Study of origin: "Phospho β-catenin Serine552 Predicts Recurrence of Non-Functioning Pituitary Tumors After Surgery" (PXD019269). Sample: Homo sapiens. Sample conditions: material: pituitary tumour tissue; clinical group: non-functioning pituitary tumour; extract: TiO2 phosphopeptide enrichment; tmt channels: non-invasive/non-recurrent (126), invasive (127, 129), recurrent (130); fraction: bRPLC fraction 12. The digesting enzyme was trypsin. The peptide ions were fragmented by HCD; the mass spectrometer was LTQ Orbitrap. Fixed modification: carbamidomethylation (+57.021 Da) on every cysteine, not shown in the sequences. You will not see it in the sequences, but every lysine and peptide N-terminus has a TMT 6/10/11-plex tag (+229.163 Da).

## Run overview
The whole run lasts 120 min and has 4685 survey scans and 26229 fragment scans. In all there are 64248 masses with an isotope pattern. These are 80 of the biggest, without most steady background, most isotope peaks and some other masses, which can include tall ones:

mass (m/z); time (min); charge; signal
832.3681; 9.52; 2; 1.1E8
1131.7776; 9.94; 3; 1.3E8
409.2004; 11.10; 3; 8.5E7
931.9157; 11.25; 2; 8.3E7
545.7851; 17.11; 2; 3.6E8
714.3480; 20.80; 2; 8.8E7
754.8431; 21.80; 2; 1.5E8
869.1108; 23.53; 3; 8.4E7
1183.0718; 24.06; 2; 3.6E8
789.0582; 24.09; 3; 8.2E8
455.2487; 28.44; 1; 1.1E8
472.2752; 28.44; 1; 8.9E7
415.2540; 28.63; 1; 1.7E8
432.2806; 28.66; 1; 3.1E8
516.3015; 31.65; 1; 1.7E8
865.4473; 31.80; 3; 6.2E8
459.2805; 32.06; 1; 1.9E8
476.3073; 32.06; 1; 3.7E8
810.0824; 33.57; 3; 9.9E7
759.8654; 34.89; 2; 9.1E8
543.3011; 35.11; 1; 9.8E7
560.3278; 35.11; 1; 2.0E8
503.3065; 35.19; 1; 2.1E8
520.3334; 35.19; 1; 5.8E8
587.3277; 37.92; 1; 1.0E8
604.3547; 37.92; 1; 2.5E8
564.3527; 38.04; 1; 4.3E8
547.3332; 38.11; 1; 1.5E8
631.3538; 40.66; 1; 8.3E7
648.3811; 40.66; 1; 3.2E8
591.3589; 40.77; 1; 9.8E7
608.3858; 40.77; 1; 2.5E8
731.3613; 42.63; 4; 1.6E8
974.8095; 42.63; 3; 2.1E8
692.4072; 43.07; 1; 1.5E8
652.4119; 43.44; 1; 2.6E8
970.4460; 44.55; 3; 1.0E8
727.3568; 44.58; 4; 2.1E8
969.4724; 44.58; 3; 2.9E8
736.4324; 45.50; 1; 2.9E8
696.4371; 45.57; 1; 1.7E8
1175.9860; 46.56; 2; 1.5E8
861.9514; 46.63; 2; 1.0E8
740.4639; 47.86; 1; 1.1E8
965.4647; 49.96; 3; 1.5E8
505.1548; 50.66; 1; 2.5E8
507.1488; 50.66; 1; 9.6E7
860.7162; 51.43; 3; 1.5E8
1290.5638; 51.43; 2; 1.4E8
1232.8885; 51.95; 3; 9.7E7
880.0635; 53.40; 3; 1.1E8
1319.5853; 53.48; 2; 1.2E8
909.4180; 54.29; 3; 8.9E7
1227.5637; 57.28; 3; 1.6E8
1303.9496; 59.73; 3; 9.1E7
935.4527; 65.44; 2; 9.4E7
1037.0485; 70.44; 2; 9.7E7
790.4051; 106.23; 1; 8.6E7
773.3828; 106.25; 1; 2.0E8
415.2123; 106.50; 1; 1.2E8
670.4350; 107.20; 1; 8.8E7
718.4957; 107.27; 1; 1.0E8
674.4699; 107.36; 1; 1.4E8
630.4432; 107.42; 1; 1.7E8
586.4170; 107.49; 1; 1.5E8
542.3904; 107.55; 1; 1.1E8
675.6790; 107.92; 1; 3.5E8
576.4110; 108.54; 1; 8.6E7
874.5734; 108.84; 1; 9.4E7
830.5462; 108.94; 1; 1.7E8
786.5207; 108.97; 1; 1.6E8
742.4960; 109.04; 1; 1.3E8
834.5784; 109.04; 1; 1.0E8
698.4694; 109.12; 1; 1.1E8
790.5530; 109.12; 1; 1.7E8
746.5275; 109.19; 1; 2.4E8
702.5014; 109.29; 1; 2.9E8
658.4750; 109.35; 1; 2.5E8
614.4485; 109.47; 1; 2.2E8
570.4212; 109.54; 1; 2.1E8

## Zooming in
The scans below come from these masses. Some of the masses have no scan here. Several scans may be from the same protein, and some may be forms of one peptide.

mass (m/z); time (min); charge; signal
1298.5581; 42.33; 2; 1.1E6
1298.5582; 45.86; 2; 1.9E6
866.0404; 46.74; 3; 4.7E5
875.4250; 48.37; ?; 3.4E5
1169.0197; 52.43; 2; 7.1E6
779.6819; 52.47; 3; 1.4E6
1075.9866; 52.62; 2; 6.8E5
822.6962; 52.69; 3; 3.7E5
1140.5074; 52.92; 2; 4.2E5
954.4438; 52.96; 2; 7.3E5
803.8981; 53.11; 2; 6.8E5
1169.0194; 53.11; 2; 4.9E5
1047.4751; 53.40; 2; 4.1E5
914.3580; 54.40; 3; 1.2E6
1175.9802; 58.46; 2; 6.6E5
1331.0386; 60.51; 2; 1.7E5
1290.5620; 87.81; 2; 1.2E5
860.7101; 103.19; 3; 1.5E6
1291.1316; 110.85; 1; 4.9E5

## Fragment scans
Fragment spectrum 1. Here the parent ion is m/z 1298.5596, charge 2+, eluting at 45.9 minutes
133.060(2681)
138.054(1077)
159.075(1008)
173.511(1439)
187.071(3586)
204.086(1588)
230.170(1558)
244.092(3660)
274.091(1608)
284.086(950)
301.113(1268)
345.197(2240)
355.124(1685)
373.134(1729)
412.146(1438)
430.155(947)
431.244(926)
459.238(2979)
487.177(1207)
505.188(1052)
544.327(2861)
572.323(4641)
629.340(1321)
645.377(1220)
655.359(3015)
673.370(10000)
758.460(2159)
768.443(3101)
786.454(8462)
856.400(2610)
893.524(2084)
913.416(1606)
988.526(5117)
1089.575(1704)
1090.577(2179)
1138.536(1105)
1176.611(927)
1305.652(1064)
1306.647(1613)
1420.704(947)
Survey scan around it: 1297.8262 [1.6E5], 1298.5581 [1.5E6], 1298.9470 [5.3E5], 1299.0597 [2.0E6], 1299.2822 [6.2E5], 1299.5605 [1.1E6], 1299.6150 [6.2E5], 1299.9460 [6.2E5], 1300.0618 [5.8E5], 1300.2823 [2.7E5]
Candidates, best first:
1. DNLTLW(+15.99)TSENQGDEGDAGEGEN (90%)
Protein: 14-3-3 protein beta/alpha (YWHAB, P31946)
Fragment annotation:
  133.060 y1
  159.075 EG-CO internal
  187.071 EG internal
  230.170 cleaved tag
  244.092 y2-H2O
  301.113 y3-H2O
  345.197 b1
  373.134 EGDA internal
  430.155 y4-H2O
  431.244 a2
  459.238 b2
  487.177 y5-H2O
  505.188 y5
  544.327 a3
  572.323 b3
  645.377 a4
  655.359 b4-H2O
  673.370 b4
  758.460 a5
  768.443 b5-H2O
  786.454 b5
  988.526 b6
  1089.575 b7
  1090.577 b7 13C
  1176.611 b8
  1305.652 b9
  1306.647 b9 13C

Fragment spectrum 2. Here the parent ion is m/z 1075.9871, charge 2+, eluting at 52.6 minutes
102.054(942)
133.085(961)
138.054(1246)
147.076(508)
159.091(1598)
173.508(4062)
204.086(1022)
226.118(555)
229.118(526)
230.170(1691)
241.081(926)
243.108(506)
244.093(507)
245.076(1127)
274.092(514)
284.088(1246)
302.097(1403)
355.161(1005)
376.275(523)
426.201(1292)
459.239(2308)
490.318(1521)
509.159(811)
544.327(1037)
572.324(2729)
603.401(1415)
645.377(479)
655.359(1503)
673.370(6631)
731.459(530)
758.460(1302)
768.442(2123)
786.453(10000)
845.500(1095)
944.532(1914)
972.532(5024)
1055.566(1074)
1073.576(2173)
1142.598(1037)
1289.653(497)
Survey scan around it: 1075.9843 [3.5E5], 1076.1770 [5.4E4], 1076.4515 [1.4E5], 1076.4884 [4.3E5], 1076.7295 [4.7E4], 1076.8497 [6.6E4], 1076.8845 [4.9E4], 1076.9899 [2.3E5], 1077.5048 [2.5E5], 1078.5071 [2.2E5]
Compared with scan 1, the neutral mass is about 445.14 Da lighter. Shared peaks include that scan's b2, b3, b4 and b5.
Candidates, best first:
1. DNLTLWTSENQGDEGDAG (90%)
Protein: 14-3-3 protein beta/alpha (YWHAB, P31946)
Fragment annotation:
  102.054 immonium E
  147.076 y2
  159.091 immonium W
  230.170 cleaved tag
  243.108 NQ internal
  244.093 y3-H2O
  245.076 DE internal
  284.088 GDE-H2O internal
  302.097 GDE internal
  459.239 b2
  544.327 a3
  572.324 b3
  645.377 a4
  655.359 b4-H2O
  673.370 b4
  758.460 a5
  768.442 b5-H2O
  786.453 b5
  944.532 a6
  972.532 b6
  1055.566 b7-H2O
  1073.576 b7
  1142.598 b8-H2O
  1289.653 b9

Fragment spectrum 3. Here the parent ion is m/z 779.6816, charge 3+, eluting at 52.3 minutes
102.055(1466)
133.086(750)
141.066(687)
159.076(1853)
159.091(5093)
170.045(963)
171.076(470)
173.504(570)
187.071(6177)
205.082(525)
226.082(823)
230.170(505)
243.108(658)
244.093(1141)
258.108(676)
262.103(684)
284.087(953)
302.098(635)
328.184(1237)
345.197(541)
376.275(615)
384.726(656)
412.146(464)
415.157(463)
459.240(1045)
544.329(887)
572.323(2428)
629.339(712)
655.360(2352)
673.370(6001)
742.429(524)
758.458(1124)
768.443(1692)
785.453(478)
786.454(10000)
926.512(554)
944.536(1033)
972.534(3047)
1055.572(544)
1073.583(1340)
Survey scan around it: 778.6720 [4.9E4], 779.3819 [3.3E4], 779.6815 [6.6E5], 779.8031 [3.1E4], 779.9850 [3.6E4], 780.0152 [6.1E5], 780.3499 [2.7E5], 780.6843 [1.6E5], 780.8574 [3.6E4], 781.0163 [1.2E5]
Compared with scan 2, this peptide measures about 186.06 Da heavier. Shared peaks include scan 2's b2, b3, b4, b5, b6 and b7.
Candidates, best first:
1. DNLTLWTSENQGDEGDAGEG (90%)
Protein: 14-3-3 protein beta/alpha (YWHAB, P31946)
Fragment annotation:
  102.055 immonium E
  159.091 immonium W
  187.071 y2-H2O
  205.082 y2
  230.170 cleaved tag
  243.108 NQ internal
  244.093 y3-H2O
  258.108 AGE internal
  262.103 y3
  284.087 GDE-H2O internal
  302.098 GDE internal
  345.197 b1
  415.157 NQGD internal
  459.240 b2
  544.329 a3
  572.323 b3
  655.360 b4-H2O
  673.370 b4
  758.458 a5
  768.443 b5-H2O
  786.454 b5
  944.536 a6
  972.534 b6
  1055.572 b7-H2O
  1073.583 b7

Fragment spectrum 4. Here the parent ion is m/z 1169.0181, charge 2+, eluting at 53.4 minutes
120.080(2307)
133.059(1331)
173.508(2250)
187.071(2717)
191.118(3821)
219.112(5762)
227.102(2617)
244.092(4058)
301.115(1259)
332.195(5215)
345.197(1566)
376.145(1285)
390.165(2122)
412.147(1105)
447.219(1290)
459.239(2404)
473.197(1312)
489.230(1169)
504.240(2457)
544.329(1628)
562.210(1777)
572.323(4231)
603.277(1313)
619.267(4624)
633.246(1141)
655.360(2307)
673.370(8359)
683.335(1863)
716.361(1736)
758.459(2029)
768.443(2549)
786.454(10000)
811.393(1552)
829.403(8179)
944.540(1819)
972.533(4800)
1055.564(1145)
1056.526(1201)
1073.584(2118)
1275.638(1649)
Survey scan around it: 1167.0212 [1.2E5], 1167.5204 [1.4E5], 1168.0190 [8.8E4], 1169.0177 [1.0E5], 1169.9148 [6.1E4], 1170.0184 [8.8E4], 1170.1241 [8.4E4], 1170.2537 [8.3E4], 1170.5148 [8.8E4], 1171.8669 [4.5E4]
Same neutral mass as scan 3, at another charge. Recurring here: scan 3's b1, b2, b3, b4, b5, b6 and b7.
Candidates, best first:
1. DNLTLWTSENQGDEGDAGEG (90%)
Protein: 14-3-3 protein beta/alpha (YWHAB, P31946)
Fragment annotation:
  187.071 y2-H2O
  244.092 y3-H2O
  301.115 QGD internal
  345.197 b1
  459.239 b2
  544.329 a3
  572.323 b3
  655.360 b4-H2O
  673.370 b4
  758.459 a5
  768.443 b5-H2O
  786.454 b5
  944.540 a6
  972.533 b6
  1055.564 b7-H2O
  1073.584 b7

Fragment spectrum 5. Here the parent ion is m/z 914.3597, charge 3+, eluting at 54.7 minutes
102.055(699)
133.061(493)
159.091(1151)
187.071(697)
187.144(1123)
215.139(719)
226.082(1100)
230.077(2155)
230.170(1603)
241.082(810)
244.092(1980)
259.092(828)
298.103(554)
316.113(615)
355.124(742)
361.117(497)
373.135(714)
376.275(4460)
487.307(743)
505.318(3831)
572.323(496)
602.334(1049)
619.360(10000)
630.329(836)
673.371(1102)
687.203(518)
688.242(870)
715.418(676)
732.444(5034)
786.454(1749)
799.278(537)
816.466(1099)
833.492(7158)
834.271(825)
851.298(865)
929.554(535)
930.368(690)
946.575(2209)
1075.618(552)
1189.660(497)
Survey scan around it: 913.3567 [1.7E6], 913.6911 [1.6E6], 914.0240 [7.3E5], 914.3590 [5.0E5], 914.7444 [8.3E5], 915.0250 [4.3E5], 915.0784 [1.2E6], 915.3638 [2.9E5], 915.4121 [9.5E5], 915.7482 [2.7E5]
Candidates, best first:
1. DNLTLWT(+79.97)S(+79.97)ENQGDEGDAGEGEN picked at isotope +1 (50%)
Protein: 14-3-3 protein beta/alpha (YWHAB, P31946), if the peptide is right
Fragment annotation:
  102.055 immonium E
  133.061 y1
  159.091 immonium W
  230.170 cleaved tag
  244.092 y2-H2O
  572.323 b3
  673.371 b4
  786.454 b5

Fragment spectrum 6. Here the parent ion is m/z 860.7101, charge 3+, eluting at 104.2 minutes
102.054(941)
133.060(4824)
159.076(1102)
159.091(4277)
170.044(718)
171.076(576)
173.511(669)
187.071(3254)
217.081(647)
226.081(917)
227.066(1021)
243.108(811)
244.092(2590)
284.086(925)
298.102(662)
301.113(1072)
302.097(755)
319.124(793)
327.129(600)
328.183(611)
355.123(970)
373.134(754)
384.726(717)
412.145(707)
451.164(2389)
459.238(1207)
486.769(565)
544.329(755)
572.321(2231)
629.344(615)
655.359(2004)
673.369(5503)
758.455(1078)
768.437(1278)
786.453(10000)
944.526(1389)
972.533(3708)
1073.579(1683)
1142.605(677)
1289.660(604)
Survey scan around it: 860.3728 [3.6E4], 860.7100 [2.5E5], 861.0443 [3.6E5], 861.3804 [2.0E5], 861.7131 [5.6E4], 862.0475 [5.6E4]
Relative to scan 1, the neutral mass is about 16.00 Da lighter. Shared peaks include scan 1's b2, b3, b4, b5 and y1. Moved by the same mass: scan 1's b6 to 972.533, b7 to 1073.579, b9 to 1289.660.
Candidates, best first:
1. DNLTLWTSENQGDEGDAGEGEN (90%)
Protein: 14-3-3 protein beta/alpha (YWHAB, P31946)
Fragment annotation:
  102.054 immonium E
  133.060 y1
  159.076 EG-CO internal
  159.091 immonium W
  187.071 EG internal
  217.081 SE internal
  243.108 NQ internal
  244.092 y2-H2O
  301.113 y3-H2O
  302.097 y3-NH3
  319.124 y3
  373.134 EGDA internal
  459.238 b2
  544.329 a3
  572.321 b3
  655.359 b4-H2O
  673.369 b4
  758.455 a5
  768.437 b5-H2O
  786.453 b5
  972.533 b6
  1073.579 b7
  1142.605 b8-H2O
  1289.660 b9

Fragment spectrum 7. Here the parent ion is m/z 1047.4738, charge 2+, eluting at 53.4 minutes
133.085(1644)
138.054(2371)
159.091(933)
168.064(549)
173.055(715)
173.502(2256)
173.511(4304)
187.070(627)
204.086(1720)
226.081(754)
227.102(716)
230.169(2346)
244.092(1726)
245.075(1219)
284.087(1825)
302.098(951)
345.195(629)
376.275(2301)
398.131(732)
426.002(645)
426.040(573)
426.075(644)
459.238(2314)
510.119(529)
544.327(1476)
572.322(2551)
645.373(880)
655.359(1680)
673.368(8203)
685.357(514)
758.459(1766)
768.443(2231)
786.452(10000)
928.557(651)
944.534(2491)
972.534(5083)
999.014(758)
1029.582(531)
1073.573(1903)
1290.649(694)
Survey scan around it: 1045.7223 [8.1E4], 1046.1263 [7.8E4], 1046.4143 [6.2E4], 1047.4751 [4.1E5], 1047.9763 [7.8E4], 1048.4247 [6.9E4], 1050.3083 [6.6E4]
Relative to scan 2, the neutral mass is about 57.03 Da lighter. Shared peaks include that scan's b2, b3, b4, b5, b6 and b7.
Candidates, best first:
1. DNLTLWTSENQGDEGDA (90%)
Protein: 14-3-3 protein beta/alpha (YWHAB, P31946)
Fragment annotation:
  159.091 immonium W
  173.055 GD internal
  187.070 y2-H2O
  230.169 cleaved tag
  244.092 y3-H2O
  245.075 DE internal
  284.087 GDE-H2O internal
  302.098 GDE internal
  345.195 b1
  459.238 b2
  544.327 a3
  572.322 b3
  645.373 a4
  655.359 b4-H2O
  673.368 b4
  758.459 a5
  768.443 b5-H2O
  786.452 b5
  944.534 a6
  972.534 b6
  1073.573 b7

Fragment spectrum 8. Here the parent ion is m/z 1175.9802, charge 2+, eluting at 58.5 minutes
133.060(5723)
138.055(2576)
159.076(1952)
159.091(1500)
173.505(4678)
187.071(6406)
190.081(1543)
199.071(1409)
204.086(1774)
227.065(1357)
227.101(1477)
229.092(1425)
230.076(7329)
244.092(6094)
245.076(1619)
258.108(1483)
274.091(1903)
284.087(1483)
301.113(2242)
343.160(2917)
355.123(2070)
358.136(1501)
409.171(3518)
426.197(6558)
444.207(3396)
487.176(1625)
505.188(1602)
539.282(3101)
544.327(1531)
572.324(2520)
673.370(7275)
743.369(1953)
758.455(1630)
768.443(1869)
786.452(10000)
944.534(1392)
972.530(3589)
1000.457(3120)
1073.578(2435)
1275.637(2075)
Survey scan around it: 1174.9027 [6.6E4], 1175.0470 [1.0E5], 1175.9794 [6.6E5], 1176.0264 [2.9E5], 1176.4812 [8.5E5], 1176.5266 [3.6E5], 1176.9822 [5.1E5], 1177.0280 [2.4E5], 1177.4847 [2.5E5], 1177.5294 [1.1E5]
Candidates, best first: unidentified
A peptide near this m/z would explain some peaks: DNLTLWTSDQQDEEAGEGN (2+, m/z 1176.02): y1 133.060, y2 190.081, b3 572.324, b4 673.370, b5 786.452, b6 972.530, b7 1073.578, b9 1275.637

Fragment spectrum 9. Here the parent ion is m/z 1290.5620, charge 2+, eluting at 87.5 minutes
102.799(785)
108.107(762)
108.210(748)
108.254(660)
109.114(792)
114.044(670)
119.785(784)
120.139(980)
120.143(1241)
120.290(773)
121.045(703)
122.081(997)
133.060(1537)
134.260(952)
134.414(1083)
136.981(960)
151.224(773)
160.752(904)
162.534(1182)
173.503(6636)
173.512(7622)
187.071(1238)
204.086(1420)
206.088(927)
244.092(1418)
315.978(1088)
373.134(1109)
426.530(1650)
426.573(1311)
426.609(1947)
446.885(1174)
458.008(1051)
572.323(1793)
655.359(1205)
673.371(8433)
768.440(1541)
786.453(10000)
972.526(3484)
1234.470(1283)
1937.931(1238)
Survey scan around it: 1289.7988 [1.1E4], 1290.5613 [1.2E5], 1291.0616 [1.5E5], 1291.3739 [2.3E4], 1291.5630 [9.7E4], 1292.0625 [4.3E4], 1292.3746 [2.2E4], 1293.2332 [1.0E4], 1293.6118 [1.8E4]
The same neutral mass as scan 6, at another charge, but 17 min earlier. Shared peaks include that scan's b3, b4, b5, b6 and y1.
Candidates, best first:
1. DNLTLWTSENQGDEGDAGEGEN (60%)
Protein: 14-3-3 protein beta/alpha (YWHAB, P31946), if the peptide is right
Fragment annotation:
  133.060 y1
  244.092 y2-H2O
  373.134 EGDA internal
  572.323 b3
  655.359 b4-H2O
  673.371 b4
  768.440 b5-H2O
  786.453 b5
  972.526 b6

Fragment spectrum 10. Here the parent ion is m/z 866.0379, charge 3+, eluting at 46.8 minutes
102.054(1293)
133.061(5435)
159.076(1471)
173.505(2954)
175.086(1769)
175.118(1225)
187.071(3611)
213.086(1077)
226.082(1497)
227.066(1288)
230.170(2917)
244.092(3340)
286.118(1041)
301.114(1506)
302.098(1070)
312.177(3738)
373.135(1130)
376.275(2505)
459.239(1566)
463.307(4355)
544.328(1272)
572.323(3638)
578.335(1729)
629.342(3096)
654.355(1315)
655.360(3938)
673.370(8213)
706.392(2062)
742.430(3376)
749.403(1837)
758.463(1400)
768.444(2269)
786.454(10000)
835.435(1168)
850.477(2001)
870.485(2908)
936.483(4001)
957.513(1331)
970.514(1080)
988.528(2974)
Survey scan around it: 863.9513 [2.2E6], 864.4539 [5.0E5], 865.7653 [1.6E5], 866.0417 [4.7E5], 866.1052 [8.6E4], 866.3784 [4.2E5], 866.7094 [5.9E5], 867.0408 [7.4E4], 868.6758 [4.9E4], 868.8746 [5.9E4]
Candidates, best first:
1. DNLTLW(+15.99)TSENQGDEGDAGEGEN (40%)
Protein: 14-3-3 protein beta/alpha (YWHAB, P31946), if the peptide is right
Fragment annotation:
  102.054 immonium E
  133.061 y1
  159.076 EG-CO internal
  187.071 EG internal
  230.170 cleaved tag
  244.092 y2-H2O
  301.114 y3-H2O
  302.098 y3-NH3
  373.135 EGDA internal
  459.239 b2
  544.328 a3
  572.323 b3
  655.360 b4-H2O
  673.370 b4
  758.463 a5
  768.444 b5-H2O
  786.454 b5
  970.514 b6-H2O
  988.528 b6

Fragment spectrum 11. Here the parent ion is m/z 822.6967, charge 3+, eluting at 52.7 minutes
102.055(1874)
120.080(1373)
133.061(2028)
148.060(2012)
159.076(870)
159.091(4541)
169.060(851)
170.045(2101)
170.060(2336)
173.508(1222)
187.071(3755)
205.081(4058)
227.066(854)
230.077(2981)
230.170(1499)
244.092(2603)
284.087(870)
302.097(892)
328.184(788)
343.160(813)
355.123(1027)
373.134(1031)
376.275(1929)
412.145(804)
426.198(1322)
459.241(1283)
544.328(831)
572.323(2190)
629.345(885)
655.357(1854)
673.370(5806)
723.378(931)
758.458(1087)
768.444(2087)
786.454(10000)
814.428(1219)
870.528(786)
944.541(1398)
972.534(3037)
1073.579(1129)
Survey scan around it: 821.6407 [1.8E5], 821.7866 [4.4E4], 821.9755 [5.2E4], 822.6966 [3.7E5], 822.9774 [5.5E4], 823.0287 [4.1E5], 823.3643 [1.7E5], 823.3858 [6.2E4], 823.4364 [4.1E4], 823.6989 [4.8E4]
Against scan 6, this peptide measures about 114.04 Da lighter. The peaks in common include scan 6's b2, b3, b4, b5, b6 and b7. Shifted by that mass: scan 6's y3 to 205.081 (y2 here).
Candidates, best first:
1. DNLTLWTSENQGDEGDAGEGE (90%)
Protein: 14-3-3 protein beta/alpha (YWHAB, P31946)
Fragment annotation:
  102.055 immonium E
  148.060 y1
  159.091 immonium W
  187.071 y2-H2O
  205.081 y2
  230.170 cleaved tag
  244.092 EN internal
  284.087 GDE-H2O internal
  302.097 GDE internal
  373.134 y4-H2O
  459.241 b2
  544.328 a3
  572.323 b3
  655.357 b4-H2O
  673.370 b4
  758.458 a5
  768.444 b5-H2O
  786.454 b5
  944.541 a6
  972.534 b6
  1073.579 b7

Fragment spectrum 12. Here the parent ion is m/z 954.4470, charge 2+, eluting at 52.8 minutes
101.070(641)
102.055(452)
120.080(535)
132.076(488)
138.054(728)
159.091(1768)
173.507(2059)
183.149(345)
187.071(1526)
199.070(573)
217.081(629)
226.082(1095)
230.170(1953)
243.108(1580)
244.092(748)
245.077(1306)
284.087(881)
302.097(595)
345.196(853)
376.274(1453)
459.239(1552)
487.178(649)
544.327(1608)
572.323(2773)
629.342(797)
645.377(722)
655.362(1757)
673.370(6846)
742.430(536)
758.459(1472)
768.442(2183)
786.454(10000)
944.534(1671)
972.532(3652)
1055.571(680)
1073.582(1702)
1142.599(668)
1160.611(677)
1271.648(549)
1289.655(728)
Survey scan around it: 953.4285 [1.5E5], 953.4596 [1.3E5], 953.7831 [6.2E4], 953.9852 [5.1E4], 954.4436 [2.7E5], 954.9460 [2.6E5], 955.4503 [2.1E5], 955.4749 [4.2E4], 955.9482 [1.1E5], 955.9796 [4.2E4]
Against scan 7, this peptide measures about 186.05 Da lighter. Recurring here: that scan's b1, b2, b3, b4, b5, b6 and b7.
Candidates, best first:
1. DNLTLWTSENQGDEG (99%)
Protein: 14-3-3 protein beta/alpha (YWHAB, P31946)
Fragment annotation:
  101.070 immonium Q
  102.055 immonium E
  159.091 immonium W
  187.071 y2-H2O
  199.070 SE-H2O internal
  217.081 SE internal
  226.082 EN-H2O internal
  230.170 cleaved tag
  243.108 NQ internal
  244.092 EN internal
  245.077 DE internal
  302.097 y3-H2O
  345.196 b1
  459.239 b2
  487.178 y5-H2O
  544.327 a3
  572.323 b3
  645.377 a4
  655.362 b4-H2O
  673.370 b4
  758.459 a5
  768.442 b5-H2O
  786.454 b5
  944.534 a6
  972.532 b6
  1055.571 b7-H2O
  1073.582 b7
  1142.599 b8-H2O
  1160.611 b8
  1271.648 b9-H2O
  1289.655 b9

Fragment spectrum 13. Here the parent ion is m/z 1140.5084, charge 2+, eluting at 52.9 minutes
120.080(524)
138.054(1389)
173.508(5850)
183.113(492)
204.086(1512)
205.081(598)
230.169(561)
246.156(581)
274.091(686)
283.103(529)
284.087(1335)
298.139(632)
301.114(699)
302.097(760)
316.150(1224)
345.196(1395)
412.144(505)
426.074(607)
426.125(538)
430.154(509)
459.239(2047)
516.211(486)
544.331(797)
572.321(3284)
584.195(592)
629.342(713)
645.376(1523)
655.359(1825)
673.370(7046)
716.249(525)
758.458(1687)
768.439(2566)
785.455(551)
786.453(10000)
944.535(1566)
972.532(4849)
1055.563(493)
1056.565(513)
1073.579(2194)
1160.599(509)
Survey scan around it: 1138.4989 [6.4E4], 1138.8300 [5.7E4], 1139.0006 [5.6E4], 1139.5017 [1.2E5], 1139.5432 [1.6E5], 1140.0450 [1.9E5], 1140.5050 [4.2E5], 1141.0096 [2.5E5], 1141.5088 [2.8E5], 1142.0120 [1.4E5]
Compared with scan 4, the neutral mass is about 57.02 Da lighter. The peaks in common include that scan's b1, b2, b3, b4, b5, b6 and b7.
Candidates, best first:
1. DNLTLWTSENQGDEGDAGE (99%)
Protein: 14-3-3 protein beta/alpha (YWHAB, P31946)
Fragment annotation:
  205.081 y2
  230.169 cleaved tag
  284.087 GDE-H2O internal
  301.114 QGD internal
  302.097 GDE internal
  345.196 b1
  430.154 y5-H2O
  459.239 b2
  544.331 a3
  572.321 b3
  645.376 a4
  655.359 b4-H2O
  673.370 b4
  758.458 a5
  768.439 b5-H2O
  786.453 b5
  944.535 a6
  972.532 b6
  1055.563 b7-H2O
  1056.565 b7-H2O 13C
  1073.579 b7

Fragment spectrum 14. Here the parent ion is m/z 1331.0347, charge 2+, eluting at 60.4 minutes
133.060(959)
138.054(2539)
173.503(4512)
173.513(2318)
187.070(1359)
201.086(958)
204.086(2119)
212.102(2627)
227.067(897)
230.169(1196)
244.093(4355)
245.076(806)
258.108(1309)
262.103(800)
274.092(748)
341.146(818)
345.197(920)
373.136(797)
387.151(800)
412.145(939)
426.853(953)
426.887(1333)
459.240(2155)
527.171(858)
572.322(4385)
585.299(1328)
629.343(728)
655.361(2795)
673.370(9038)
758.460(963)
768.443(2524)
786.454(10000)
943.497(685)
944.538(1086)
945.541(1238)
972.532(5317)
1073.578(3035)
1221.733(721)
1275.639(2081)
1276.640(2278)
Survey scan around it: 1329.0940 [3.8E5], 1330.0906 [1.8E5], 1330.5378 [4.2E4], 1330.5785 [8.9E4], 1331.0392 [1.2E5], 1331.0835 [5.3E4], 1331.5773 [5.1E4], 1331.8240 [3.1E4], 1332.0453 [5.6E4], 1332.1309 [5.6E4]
Compared with scan 6, this peptide measures about 80.95 Da heavier. The peaks in common include scan 6's b2, b3, b4, b5, b6, b7 and y1.
Candidates, best first:
1. DNLTLWTS(+79.97)EN(+0.98)QGDEGDAGEGEN (65%)
2. DNLTLWTS(+79.97)ENQ(+0.98)GDEGDAGEGEN (25%)
Protein: 14-3-3 protein beta/alpha (YWHAB, P31946)
Fragment annotation under the best match:
  133.060 y1
  187.070 EG internal
  230.169 cleaved tag
  244.093 y2-H2O
  245.076 y2-NH3
  258.108 AGE internal
  262.103 y2
  345.197 b1
  373.136 EN(+0.98)Q internal
  459.240 b2
  572.322 b3
  655.361 b4-H2O
  673.370 b4
  758.460 a5
  768.443 b5-H2O
  786.454 b5
  944.538 a6
  945.541 a6 13C
  972.532 b6
  1073.578 b7

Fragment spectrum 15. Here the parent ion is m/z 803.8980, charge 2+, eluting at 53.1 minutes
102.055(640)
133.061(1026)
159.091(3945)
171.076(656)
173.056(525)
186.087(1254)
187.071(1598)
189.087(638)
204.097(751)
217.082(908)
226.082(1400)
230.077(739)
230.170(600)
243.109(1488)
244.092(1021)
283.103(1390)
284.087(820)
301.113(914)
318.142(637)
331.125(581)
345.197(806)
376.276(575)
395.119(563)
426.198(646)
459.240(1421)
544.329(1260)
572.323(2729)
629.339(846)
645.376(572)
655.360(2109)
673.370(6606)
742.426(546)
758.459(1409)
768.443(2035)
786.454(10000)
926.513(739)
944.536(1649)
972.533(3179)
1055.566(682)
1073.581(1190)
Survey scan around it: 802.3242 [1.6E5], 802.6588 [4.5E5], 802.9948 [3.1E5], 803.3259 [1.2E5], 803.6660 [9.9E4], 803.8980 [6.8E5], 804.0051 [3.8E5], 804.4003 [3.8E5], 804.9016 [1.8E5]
Against scan 12, this peptide measures about 301.10 Da lighter. The peaks in common include that scan's b1, b2, b3, b4, b5, b6 and b7.
Candidates, best first:
1. DNLTLWTSENQG (99%)
Protein: 14-3-3 protein beta/alpha (YWHAB, P31946)
Fragment annotation:
  102.055 immonium E
  159.091 immonium W
  171.076 TS-H2O internal
  186.087 y2-H2O
  187.071 y2-NH3
  189.087 TS internal
  204.097 y2
  217.082 SE internal
  226.082 EN-H2O internal
  230.170 cleaved tag
  243.109 NQ internal
  244.092 EN internal
  301.113 y3-NH3
  318.142 y3
  331.125 SEN internal
  345.197 b1
  459.240 b2
  544.329 a3
  572.323 b3
  645.376 a4
  655.360 b4-H2O
  673.370 b4
  758.459 a5
  768.443 b5-H2O
  786.454 b5
  944.536 a6
  972.533 b6
  1055.566 b7-H2O
  1073.581 b7

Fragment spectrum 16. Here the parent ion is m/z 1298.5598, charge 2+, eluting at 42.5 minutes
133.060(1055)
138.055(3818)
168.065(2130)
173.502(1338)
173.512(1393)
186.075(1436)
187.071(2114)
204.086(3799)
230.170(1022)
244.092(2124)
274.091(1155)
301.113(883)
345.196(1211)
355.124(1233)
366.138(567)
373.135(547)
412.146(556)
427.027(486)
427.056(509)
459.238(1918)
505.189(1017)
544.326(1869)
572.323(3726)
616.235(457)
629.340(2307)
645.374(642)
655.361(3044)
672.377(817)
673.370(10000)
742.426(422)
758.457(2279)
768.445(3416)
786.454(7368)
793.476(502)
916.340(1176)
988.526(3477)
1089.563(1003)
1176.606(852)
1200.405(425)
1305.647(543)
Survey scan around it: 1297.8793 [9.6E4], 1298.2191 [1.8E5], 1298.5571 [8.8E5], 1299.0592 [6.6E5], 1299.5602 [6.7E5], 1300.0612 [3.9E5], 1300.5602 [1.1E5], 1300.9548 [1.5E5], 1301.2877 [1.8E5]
Same precursor as scan 1, but 3 min earlier. Recurring here: that scan's b3, b4, b5, b6, b8, b9, y1 and y5.
Candidates, best first:
1. DNLTLW(+15.99)TSENQGDEGDAGEGEN (90%)
Protein: 14-3-3 protein beta/alpha (YWHAB, P31946)
Fragment annotation:
  133.060 y1
  187.071 EG internal
  230.170 cleaved tag
  244.092 y2-H2O
  301.113 y3-H2O
  345.196 b1
  373.135 EGDA internal
  459.238 b2
  505.189 y5
  544.326 a3
  572.323 b3
  645.374 a4
  655.361 b4-H2O
  673.370 b4
  758.457 a5
  768.445 b5-H2O
  786.454 b5
  988.526 b6
  1176.606 b8
  1305.647 b9

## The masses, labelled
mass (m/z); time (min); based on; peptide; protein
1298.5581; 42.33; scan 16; DNLTLW(+15.99)TSENQGDEGDAGEGEN; YWHAB
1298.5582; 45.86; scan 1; DNLTLW(+15.99)TSENQGDEGDAGEGEN; YWHAB
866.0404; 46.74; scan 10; DNLTLW(+15.99)TSENQGDEGDAGEGEN (only a guess); YWHAB, if the peptide is right
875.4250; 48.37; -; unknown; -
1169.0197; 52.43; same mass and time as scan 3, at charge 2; DNLTLWTSENQGDEGDAGEG; YWHAB
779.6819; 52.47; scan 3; DNLTLWTSENQGDEGDAGEG; YWHAB
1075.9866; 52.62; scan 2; DNLTLWTSENQGDEGDAG; YWHAB
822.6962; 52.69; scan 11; DNLTLWTSENQGDEGDAGEGE; YWHAB
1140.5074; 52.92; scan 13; DNLTLWTSENQGDEGDAGE; YWHAB
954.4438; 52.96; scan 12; DNLTLWTSENQGDEG; YWHAB
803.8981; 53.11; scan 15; DNLTLWTSENQG; YWHAB
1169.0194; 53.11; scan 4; DNLTLWTSENQGDEGDAGEG; YWHAB
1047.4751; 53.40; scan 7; DNLTLWTSENQGDEGDA; YWHAB
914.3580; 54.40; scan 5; DNLTLWT(+79.97)S(+79.97)ENQGDEGDAGEGEN picked at isotope +1 (only a guess); YWHAB, if the peptide is right
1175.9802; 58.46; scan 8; unknown; -
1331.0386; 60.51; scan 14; DNLTLWTS(+79.97)EN(+0.98)QGDEGDAGEGEN (uncertain); YWHAB
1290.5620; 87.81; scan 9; DNLTLWTSENQGDEGDAGEGEN (uncertain); YWHAB, if the peptide is right
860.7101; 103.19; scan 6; DNLTLWTSENQGDEGDAGEGEN; YWHAB
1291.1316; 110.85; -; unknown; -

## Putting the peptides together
- Scans 1, 2, 3, 4, 6, 7, 11, 12, 13, 14, 15 and 16: 8 peptides of 14-3-3 protein beta/alpha (YWHAB, P31946). These scans cover residues 225-246 of its 246 residues. Scans 5, 9 and 10 may belong here too.